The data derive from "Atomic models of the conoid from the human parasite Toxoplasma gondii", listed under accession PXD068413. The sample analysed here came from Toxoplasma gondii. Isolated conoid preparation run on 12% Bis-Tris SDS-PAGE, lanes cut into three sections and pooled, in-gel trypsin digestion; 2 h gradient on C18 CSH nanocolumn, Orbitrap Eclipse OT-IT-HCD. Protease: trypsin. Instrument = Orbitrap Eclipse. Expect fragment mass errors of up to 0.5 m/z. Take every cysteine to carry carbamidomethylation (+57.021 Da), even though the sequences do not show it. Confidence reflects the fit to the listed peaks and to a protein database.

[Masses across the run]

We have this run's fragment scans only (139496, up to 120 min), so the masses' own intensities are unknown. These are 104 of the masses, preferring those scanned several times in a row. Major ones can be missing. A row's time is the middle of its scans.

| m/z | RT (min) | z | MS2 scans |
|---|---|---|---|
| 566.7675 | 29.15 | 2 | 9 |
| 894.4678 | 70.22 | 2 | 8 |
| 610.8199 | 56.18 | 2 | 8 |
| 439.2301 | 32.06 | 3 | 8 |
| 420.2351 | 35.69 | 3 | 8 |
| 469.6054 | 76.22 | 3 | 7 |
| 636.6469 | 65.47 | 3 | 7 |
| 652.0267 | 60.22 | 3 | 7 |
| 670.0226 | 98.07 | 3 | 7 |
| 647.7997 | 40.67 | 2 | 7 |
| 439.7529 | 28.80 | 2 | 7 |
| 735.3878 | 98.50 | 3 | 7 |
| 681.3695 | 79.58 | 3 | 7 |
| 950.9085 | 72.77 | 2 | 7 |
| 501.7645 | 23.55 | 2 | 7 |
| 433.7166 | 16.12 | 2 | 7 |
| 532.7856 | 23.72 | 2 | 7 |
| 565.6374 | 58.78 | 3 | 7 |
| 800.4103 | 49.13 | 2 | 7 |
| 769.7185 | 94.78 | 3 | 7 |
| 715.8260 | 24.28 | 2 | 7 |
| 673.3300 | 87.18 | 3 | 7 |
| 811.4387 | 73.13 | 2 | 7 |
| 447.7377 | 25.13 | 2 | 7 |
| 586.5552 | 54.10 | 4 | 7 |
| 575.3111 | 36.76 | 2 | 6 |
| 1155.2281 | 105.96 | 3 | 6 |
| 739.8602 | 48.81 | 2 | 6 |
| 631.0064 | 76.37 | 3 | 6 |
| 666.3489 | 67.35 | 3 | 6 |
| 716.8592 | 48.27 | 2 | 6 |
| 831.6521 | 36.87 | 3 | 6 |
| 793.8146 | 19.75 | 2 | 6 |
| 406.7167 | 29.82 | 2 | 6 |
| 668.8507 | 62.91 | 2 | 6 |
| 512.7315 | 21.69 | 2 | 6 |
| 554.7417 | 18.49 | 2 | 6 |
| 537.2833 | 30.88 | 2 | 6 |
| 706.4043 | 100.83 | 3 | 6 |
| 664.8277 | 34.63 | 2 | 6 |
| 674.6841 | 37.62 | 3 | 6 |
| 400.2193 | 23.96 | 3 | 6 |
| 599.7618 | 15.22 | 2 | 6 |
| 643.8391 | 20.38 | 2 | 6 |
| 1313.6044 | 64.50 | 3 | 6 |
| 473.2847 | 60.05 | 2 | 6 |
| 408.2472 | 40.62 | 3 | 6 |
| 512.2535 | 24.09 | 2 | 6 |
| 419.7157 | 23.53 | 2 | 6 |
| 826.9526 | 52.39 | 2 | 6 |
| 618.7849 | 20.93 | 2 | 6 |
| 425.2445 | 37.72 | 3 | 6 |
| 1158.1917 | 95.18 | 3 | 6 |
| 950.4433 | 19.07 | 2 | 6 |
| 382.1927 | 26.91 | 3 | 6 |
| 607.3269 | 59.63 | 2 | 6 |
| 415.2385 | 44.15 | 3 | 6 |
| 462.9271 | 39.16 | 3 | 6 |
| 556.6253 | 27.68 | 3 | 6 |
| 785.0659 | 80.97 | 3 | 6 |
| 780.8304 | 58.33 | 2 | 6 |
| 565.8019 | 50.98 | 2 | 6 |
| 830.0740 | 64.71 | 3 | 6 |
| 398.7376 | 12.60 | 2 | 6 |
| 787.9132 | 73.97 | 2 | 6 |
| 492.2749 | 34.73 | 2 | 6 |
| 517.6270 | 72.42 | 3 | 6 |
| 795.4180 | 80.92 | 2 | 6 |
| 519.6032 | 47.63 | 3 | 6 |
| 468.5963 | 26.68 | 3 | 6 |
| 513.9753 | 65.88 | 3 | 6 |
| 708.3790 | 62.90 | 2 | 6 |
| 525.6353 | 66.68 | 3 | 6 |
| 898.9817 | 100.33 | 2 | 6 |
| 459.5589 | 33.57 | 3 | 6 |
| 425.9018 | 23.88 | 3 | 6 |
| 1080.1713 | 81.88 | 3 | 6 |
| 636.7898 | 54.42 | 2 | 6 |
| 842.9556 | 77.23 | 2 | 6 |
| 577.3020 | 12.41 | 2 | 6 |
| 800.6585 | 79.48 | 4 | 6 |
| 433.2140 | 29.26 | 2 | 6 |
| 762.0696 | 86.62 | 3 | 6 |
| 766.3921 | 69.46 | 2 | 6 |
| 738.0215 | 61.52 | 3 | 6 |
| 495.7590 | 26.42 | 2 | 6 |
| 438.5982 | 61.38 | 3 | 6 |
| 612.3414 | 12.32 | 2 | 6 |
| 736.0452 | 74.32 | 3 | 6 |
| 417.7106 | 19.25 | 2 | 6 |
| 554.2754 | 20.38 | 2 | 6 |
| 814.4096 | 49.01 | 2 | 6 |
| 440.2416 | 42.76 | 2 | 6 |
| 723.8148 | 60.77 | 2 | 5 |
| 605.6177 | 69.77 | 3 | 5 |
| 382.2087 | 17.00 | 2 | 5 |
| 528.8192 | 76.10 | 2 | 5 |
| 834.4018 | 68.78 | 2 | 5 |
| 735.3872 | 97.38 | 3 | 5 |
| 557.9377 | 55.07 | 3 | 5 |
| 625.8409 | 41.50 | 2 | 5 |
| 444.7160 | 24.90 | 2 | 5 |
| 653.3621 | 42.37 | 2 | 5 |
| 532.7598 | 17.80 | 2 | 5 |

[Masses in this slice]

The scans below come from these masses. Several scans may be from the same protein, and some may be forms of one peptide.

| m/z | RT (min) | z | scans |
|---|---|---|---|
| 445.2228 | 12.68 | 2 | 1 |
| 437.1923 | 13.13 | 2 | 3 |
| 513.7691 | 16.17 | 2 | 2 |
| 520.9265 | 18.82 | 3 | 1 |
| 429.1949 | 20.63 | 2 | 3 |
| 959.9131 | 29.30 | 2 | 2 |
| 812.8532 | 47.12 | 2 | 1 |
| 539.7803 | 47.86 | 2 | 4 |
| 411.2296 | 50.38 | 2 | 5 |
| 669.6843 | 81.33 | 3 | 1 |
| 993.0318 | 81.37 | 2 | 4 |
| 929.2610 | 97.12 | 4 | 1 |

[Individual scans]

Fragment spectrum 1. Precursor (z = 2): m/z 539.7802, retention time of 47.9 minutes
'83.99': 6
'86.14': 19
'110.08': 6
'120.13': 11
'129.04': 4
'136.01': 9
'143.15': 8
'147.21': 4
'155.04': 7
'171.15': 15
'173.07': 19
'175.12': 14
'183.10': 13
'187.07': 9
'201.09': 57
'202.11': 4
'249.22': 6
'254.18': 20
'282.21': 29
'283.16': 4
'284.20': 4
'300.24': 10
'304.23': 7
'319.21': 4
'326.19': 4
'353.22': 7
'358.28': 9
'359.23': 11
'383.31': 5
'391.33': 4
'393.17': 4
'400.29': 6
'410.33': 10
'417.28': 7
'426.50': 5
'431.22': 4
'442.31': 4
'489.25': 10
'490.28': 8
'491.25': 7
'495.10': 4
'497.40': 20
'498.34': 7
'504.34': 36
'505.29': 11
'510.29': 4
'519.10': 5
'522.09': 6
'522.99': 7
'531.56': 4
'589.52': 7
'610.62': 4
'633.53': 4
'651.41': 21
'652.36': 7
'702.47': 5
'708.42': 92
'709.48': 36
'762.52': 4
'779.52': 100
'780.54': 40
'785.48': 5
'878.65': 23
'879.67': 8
Peak annotations:
175.12 → y1
304.23 → y2
417.28 → y3
504.34 → y4
651.41 → y5
326.19 → y5^2+
708.42 → y6
779.52 → y7
878.65 → y8
201.09 → b2
300.24 → b3
762.52 → y7-17
183.10 → b2-18
282.21 → b3-18
353.22 → b4-18
410.33 → b5-18
173.07 → a2
86.14 → imm. L/I
120.13 → imm. F
505.29 → y4 13C
652.36 → y5 13C
709.48 → y6 13C
780.54 → y7 13C
879.67 → y8 13C
Likeliest peptide: EAVAGFSIER [99%]
Source protein: IMC-associated protein 1 (TGME49_283510, S8F567)

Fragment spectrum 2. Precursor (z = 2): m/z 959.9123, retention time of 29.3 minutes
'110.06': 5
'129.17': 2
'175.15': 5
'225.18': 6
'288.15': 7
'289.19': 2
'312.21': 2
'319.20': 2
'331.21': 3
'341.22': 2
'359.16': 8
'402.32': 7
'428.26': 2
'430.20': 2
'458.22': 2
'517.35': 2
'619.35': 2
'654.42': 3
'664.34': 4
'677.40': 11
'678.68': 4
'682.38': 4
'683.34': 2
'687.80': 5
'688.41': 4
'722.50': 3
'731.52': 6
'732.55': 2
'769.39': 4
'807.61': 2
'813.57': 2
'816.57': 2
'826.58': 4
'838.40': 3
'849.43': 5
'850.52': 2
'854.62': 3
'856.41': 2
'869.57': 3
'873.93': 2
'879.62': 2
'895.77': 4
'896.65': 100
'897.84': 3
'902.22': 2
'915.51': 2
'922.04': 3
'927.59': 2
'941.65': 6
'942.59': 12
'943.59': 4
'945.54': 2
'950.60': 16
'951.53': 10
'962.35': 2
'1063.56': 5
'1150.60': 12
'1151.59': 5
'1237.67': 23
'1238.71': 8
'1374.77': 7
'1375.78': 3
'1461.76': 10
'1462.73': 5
Peak annotations:
175.15 → y1
289.19 → y2
402.32 → y3
677.40 → y5
849.43 → y7
950.60 → y8
1063.56 → y9
1150.60 → y10
1237.67 → y11
619.35 → y11^2+
1374.77 → y12
687.80 → y12^2+
1461.76 → y13
731.52 → y13^2+
816.57 → y15^2+
873.93 → y16^2+
288.15 → b3
359.16 → b4
458.22 → b5
682.38 → b7
769.39 → b8
856.41 → b9
341.22 → b4-18
664.34 → b7-18
838.40 → b9-18
331.21 → a4
654.42 → a7
110.06 → imm. H
683.34 → b7 13C
850.52 → y7 13C
1151.59 → y10 13C
1238.71 → y11 13C
1375.78 → y12 13C
1462.73 → y13 13C
Likeliest peptide: GDDAVSHSSITGDCDLNR [99%]
Source protein: IMC-associated protein 1 (TGME49_283510, S8F567)

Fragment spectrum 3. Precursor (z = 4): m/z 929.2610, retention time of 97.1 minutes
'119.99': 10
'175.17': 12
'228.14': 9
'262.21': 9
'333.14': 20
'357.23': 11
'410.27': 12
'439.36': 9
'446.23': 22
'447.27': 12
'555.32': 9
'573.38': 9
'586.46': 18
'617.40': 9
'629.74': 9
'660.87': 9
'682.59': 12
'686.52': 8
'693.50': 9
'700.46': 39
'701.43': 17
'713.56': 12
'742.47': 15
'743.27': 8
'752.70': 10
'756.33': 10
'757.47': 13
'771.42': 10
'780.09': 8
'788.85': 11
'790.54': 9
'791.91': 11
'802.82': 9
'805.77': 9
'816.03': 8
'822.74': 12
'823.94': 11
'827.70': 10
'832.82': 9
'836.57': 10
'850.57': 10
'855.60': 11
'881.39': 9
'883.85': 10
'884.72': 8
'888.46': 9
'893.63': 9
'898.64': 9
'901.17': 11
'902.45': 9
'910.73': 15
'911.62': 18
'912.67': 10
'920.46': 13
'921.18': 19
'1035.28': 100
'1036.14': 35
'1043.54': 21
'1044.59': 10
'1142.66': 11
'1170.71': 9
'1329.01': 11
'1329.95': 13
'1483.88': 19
Peak annotations: no assignments
Likeliest peptide: no confident match

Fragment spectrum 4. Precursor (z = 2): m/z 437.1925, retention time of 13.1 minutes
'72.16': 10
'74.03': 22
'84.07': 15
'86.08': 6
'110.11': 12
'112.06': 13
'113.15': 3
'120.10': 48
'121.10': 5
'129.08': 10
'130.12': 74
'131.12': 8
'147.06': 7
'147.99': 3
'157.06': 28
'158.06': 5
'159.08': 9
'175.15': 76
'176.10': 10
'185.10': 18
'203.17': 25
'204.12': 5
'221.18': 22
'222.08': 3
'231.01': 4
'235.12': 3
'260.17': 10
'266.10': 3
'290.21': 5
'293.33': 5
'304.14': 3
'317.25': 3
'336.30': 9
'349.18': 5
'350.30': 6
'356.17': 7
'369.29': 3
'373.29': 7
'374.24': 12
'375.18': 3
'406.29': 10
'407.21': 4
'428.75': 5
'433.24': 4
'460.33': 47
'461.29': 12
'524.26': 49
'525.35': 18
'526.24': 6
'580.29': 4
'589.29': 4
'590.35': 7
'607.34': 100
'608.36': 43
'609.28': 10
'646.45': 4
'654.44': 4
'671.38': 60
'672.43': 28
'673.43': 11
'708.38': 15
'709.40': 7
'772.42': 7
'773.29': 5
Peak annotations:
290.21 → y2
524.26 → y4
671.38 → y5
336.30 → y5^2+
772.42 → y6
203.17 → b2
350.30 → b3
157.06 → y1-18
185.10 → b2-18
74.03 → a1
175.15 → y1 or a2
120.10 → imm. F
525.35 → y4 13C
672.43 → y5 13C
Likeliest peptide: TTFSM(ox)DR [99%]
Source protein: IMC-associated protein 1 (TGME49_283510, S8F567)

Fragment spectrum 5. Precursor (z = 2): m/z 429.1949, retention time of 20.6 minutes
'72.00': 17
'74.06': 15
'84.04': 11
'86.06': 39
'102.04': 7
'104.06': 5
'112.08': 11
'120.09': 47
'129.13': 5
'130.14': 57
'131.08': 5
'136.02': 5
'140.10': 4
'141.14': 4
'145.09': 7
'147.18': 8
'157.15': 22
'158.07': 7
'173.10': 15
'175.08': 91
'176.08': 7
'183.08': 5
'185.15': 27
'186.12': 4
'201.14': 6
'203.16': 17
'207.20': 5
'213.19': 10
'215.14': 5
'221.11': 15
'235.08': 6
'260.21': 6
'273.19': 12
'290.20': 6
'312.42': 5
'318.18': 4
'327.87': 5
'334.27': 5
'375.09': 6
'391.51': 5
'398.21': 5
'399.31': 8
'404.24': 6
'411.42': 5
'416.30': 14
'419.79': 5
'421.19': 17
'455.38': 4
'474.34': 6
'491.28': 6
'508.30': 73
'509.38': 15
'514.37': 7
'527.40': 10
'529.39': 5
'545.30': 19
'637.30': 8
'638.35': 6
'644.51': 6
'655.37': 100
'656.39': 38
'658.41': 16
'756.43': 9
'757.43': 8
Compared with scan 4, this peptide measures about 16.00 Da lighter. Shared peaks include scan 4's b2 and y2. Shifted by that mass: that scan's y4 to 508.30, y5 to 655.37, y6 to 756.43.
Peak annotations:
290.20 → y2
421.19 → y3
508.30 → y4
655.37 → y5
756.43 → y6
203.16 → b2
157.15 → y1-18
273.19 → y2-17
404.24 → y3-17
491.28 → y4-17
637.30 → y5-18
185.15 → b2-18
74.06 → a1
175.08 → y1 or a2
104.06 → imm. M
120.09 → imm. F
509.38 → y4 13C
656.39 → y5 13C
Likeliest peptide: TTFSMDR [99%]
Source protein: IMC-associated protein 1 (TGME49_283510, S8F567)

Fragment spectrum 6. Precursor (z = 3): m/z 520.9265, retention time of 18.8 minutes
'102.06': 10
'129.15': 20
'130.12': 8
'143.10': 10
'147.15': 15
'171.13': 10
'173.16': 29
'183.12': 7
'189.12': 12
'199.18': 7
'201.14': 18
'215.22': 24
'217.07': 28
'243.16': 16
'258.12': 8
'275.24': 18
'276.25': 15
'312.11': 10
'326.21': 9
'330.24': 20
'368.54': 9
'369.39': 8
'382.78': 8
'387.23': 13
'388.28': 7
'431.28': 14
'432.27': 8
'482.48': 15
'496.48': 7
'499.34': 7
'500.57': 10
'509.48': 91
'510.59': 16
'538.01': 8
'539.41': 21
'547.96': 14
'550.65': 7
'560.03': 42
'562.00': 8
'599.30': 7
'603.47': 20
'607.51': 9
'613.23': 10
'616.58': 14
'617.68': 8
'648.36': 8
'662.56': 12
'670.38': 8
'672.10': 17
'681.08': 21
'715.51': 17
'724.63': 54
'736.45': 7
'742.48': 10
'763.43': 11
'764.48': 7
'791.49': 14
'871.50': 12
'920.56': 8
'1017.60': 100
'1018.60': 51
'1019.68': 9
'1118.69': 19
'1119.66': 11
Peak annotations:
147.15 → y1
276.25 → y2
791.49 → y6
920.56 → y7
1017.60 → y8
509.48 → y8^2+
1118.69 → y9
560.03 → y9^2+
616.58 → y10^2+
681.08 → y11^2+
724.63 → y12^2+
201.14 → b2
330.24 → b3
129.15 → y1-18
607.51 → y10-18^2+
715.51 → y12-18^2+
183.12 → b2-18
173.16 → a2
387.23 → y3-18 or y6-18^2+
1018.60 → y8 13C
1119.66 → y9 13C
Likeliest peptide: LSELTPEEKEEEK [99%]
Source protein: IMC-associated protein 1 (TGME49_283510, S8F567)

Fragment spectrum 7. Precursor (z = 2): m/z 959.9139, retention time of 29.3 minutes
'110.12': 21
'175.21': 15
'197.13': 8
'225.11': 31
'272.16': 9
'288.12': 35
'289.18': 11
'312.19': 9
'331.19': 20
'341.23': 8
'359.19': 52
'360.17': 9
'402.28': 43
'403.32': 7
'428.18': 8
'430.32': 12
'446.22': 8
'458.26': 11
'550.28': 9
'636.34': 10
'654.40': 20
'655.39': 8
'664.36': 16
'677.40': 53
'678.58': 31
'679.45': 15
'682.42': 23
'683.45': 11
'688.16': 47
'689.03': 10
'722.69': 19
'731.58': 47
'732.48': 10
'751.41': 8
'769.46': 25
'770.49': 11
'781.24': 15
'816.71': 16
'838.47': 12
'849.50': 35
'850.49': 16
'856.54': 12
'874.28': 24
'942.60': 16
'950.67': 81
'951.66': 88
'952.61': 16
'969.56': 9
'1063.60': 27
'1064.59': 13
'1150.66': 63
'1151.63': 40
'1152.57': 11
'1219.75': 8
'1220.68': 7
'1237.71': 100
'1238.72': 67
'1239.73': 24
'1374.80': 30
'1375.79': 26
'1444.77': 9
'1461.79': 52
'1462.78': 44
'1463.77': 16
The same precursor as scan 2 and at about the same time. Recurring here: that scan's y10, y11, y12, y12^2+, y13, y13^2+, y15^2+ and y16^2+.
Peak annotations:
175.21 → y1
402.28 → y3
677.40 → y5
849.50 → y7
950.67 → y8
1063.60 → y9
1150.66 → y10
1237.71 → y11
1374.80 → y12
688.16 → y12^2+
1461.79 → y13
731.58 → y13^2+
781.24 → y14^2+
816.71 → y15^2+
874.28 → y16^2+
288.12 → b3
359.19 → b4
458.26 → b5
682.42 → b7
769.46 → b8
856.54 → b9
969.56 → b10
1219.75 → y11-18
1444.77 → y13-17
722.69 → y13-18^2+
341.23 → b4-18
664.36 → b7-18
751.41 → b8-18
838.47 → b9-18
331.19 → a4
430.32 → a5
654.40 → a7
110.12 → imm. H
360.17 → b4 13C
403.32 → y3 13C
678.58 → y5 13C
683.45 → b7 13C
770.49 → b8 13C
850.49 → y7 13C
1064.59 → y9 13C
1151.63 → y10 13C
1238.72 → y11 13C
1375.79 → y12 13C
1462.78 → y13 13C
Likeliest peptide: GDDAVSHSSITGDCDLNR [99%]
Source protein: IMC-associated protein 1 (TGME49_283510, S8F567)

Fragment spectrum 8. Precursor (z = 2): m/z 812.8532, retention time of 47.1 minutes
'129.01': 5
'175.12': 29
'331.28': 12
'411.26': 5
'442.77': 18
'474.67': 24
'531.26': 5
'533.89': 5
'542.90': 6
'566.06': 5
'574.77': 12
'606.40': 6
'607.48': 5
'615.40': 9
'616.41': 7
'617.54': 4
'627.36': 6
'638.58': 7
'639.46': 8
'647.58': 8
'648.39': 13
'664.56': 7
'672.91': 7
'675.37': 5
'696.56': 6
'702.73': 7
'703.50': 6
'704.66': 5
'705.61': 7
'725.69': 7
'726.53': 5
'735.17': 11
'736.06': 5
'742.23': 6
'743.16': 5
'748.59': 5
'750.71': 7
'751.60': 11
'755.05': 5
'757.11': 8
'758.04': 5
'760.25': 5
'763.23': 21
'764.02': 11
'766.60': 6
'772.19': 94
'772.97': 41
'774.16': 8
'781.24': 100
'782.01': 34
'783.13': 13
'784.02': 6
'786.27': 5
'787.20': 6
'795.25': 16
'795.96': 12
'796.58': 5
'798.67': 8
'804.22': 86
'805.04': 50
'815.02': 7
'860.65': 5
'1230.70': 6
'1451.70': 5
Peak annotations: no assignments
Likeliest peptide: unidentified

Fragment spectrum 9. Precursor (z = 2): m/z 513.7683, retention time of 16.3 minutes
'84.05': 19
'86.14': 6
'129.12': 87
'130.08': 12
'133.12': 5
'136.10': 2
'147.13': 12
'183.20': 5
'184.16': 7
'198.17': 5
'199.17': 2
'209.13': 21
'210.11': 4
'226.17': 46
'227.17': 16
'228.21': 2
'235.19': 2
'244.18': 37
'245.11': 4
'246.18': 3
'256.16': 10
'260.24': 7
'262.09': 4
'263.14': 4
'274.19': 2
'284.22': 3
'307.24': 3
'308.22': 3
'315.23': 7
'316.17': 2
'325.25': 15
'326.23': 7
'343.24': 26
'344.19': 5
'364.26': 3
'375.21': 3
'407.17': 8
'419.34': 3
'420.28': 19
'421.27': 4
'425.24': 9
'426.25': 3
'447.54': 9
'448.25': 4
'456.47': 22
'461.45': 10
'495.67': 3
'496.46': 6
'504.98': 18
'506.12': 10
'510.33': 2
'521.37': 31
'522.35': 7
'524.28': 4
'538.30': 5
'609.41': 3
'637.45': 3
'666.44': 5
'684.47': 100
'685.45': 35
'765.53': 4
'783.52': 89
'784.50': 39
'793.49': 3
Peak annotations:
147.13 → y1
260.24 → y2
420.28 → y3
521.37 → y4
684.47 → y5
783.52 → y6
456.47 → y7^2+
244.18 → b2
343.24 → b3
129.12 → y1-18
666.44 → y5-18
765.53 → y6-18
447.54 → y7-18^2+
226.17 → b2-18
325.25 → b3-18
315.23 → a3
504.98 → parent-18^2+
86.14 → imm. L/I
136.10 → imm. Y
421.27 → y3 13C
522.35 → y4 13C
685.45 → y5 13C
784.50 → y6 13C
Likeliest peptide: DKVYTCLK [99%]
Source protein: IMC-associated protein 1 (TGME49_283510, S8F567)

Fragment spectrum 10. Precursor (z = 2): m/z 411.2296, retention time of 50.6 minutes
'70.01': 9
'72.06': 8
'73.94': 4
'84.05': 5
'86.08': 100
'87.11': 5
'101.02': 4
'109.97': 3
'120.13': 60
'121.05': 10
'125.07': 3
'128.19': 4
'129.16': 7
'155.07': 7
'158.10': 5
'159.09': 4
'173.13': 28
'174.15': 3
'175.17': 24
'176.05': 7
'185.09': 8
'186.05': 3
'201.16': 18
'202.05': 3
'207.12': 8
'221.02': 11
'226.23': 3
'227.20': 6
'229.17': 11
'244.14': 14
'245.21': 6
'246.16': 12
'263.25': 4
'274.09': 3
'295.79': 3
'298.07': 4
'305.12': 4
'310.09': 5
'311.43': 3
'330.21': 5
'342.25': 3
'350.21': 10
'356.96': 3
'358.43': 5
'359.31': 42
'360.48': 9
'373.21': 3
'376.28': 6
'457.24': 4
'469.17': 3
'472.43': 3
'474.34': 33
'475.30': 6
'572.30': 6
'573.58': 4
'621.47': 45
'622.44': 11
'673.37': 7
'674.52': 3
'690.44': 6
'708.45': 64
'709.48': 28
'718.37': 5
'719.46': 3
Peak annotations:
175.17 → y1
246.16 → y2
359.31 → y3
474.34 → y4
621.47 → y5
708.45 → y6
201.16 → b2
229.17 → y2-17
342.25 → y3-17
690.44 → y6-18
330.21 → b3-18
173.13 → a2
120.13 → imm. F
360.48 → y3 13C
475.30 → y4 13C
622.44 → y5 13C
709.48 → y6 13C
Likeliest peptide: LSFDIAR [95%]
Source protein: IMC-associated protein 1 (TGME49_283510, S8F567)

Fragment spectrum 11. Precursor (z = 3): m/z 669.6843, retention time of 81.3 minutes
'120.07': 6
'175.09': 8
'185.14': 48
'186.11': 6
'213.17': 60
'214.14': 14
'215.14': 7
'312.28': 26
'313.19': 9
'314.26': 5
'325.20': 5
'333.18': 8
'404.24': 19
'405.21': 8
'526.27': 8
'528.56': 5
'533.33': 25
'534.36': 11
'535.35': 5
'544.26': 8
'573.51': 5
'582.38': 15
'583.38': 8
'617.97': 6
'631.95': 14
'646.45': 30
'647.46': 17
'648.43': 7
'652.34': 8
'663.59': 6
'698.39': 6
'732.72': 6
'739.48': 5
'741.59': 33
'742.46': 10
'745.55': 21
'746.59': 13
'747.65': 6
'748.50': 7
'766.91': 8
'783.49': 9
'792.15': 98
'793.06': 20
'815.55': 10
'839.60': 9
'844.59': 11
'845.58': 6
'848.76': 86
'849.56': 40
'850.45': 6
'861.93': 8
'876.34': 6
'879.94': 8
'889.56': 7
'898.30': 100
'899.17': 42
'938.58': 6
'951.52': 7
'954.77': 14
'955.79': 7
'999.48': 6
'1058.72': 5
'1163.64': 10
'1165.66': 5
Peak annotations:
175.09 → y1
333.18 → y3
404.24 → y4
533.33 → y5
646.45 → y6
745.55 → y7
844.59 → y8
741.59 → y14^2+
792.15 → y15^2+
848.76 → y16^2+
898.30 → y17^2+
954.77 → y18^2+
213.17 → b2
312.28 → b3
951.52 → b9
1163.64 → b11
582.38 → b11^2+
631.95 → b12^2+
839.60 → y16-18^2+
573.51 → b11-18^2+
185.14 → a2
534.36 → y5 13C
647.46 → y6 13C
746.59 → y7 13C
845.58 → y8 13C
Likeliest peptide: VLVLTSSDNPDVVLEAASR with a sodium ion in place of a proton (+21.982 Da); the site is not settled [90%]
Source protein: IMC-associated protein 1 (TGME49_283510, S8F567)

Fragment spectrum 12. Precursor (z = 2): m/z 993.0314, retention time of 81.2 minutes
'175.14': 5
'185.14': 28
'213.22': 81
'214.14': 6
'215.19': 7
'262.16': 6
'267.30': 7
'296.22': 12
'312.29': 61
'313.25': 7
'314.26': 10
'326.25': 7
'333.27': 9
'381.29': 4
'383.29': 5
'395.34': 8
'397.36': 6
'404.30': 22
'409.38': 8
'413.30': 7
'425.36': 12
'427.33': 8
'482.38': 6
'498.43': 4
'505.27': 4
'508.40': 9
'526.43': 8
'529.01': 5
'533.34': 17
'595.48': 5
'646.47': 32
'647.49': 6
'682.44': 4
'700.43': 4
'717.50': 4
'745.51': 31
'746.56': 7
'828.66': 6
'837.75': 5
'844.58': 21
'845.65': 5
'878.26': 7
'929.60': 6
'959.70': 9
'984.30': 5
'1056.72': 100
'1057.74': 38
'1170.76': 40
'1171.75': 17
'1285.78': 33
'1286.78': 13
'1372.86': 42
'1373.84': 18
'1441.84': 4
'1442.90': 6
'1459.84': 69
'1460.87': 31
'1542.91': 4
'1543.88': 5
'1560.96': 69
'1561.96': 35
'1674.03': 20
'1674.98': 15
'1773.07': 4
Compared with scan 11, the neutral mass is about 21.98 Da lighter. The peaks in common include scan 11's b3, y1, y3, y4, y5, y6, y7 and y8. Shifted by that mass, divided by the ion's charge: that scan's b9 to 929.60, y16^2+ to 837.75.
Peak annotations:
175.14 → y1
262.16 → y2
333.27 → y3
404.30 → y4
533.34 → y5
646.47 → y6
745.51 → y7
844.58 → y8
959.70 → y9
1056.72 → y10
529.01 → y10^2+
1170.76 → y11
1285.78 → y12
1372.86 → y13
1459.84 → y14
1560.96 → y15
1674.03 → y16
837.75 → y16^2+
1773.07 → y17
213.22 → b2
312.29 → b3
425.36 → b4
526.43 → b5
700.43 → b7
929.60 → b9
1441.84 → y14-18
1442.90 → y14-17
1542.91 → y15-18
1543.88 → y15-17
828.66 → y16-18^2+
508.40 → b5-18
595.48 → b6-18
682.44 → b7-18
185.14 → a2
397.36 → a4
498.43 → a5
984.30 → parent-18^2+
647.49 → y6 13C
746.56 → y7 13C
845.65 → y8 13C
1057.74 → y10 13C
1171.75 → y11 13C
1286.78 → y12 13C
1373.84 → y13 13C
1460.87 → y14 13C
1561.96 → y15 13C
1674.98 → y16 13C
Likeliest peptide: VLVLTSSDNPDVVLEAASR [99%]
Source protein: IMC-associated protein 1 (TGME49_283510, S8F567)

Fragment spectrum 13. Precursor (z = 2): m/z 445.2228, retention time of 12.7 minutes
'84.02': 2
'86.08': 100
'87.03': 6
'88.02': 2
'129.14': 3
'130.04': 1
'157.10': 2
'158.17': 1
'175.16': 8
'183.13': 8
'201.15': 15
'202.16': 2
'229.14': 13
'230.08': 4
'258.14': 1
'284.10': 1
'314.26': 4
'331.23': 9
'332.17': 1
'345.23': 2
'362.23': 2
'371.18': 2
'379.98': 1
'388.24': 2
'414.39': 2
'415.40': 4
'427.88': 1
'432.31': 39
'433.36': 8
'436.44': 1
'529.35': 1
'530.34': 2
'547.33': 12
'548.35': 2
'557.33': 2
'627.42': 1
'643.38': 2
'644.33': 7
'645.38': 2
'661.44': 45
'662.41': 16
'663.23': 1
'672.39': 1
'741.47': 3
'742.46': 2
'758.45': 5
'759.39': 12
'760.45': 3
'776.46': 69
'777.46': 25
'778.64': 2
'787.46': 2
Peak annotations:
175.16 → y1
331.23 → y3
432.31 → y4
547.33 → y5
661.44 → y6
776.46 → y7
229.14 → b2
157.10 → y1-18
314.26 → y3-17
414.39 → y4-18
415.40 → y4-17
643.38 → y6-18
644.33 → y6-17
758.45 → y7-18
759.39 → y7-17
201.15 → a2
433.36 → y4 13C
548.35 → y5 13C
645.38 → y6-17 13C
662.41 → y6 13C
760.45 → y7-17 13C
777.46 → y7 13C
Likeliest peptide: IDNDTGVR [99%]
Source protein: IMC-associated protein 1 (TGME49_283510, S8F567)

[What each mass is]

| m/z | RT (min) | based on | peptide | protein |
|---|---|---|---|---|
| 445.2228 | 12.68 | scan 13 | IDNDTGVR | IMC-associated protein 1 (S8F567) |
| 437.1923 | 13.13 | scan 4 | TTFSM(ox)DR | IMC-associated protein 1 (S8F567) |
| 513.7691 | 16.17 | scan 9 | DKVYTCLK | IMC-associated protein 1 (S8F567) |
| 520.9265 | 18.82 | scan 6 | LSELTPEEKEEEK | IMC-associated protein 1 (S8F567) |
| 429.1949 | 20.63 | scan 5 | TTFSMDR | IMC-associated protein 1 (S8F567) |
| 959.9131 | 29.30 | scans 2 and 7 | GDDAVSHSSITGDCDLNR | IMC-associated protein 1 (S8F567) |
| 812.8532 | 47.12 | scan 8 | not assigned | - |
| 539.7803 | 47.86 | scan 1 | EAVAGFSIER | IMC-associated protein 1 (S8F567) |
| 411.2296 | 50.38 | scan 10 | LSFDIAR | IMC-associated protein 1 (S8F567) |
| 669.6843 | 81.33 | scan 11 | VLVLTSSDNPDVVLEAASR and a sodium ion in place of a proton (+21.982 Da), position not fixed by the fragments | IMC-associated protein 1 (S8F567) |
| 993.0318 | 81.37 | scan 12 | VLVLTSSDNPDVVLEAASR | IMC-associated protein 1 (S8F567) |
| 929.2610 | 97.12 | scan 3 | not assigned | - |

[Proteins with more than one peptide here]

- Scans 1, 2, 4, 5, 6, 7, 9, 10, 11, 12 and 13: 8 peptides of IMC-associated protein 1 (TGME49_283510, S8F567). These scans cover residues 170-182, 195-212, 215-221, 253-289, 293-300 and 304-310 of its 315 residues.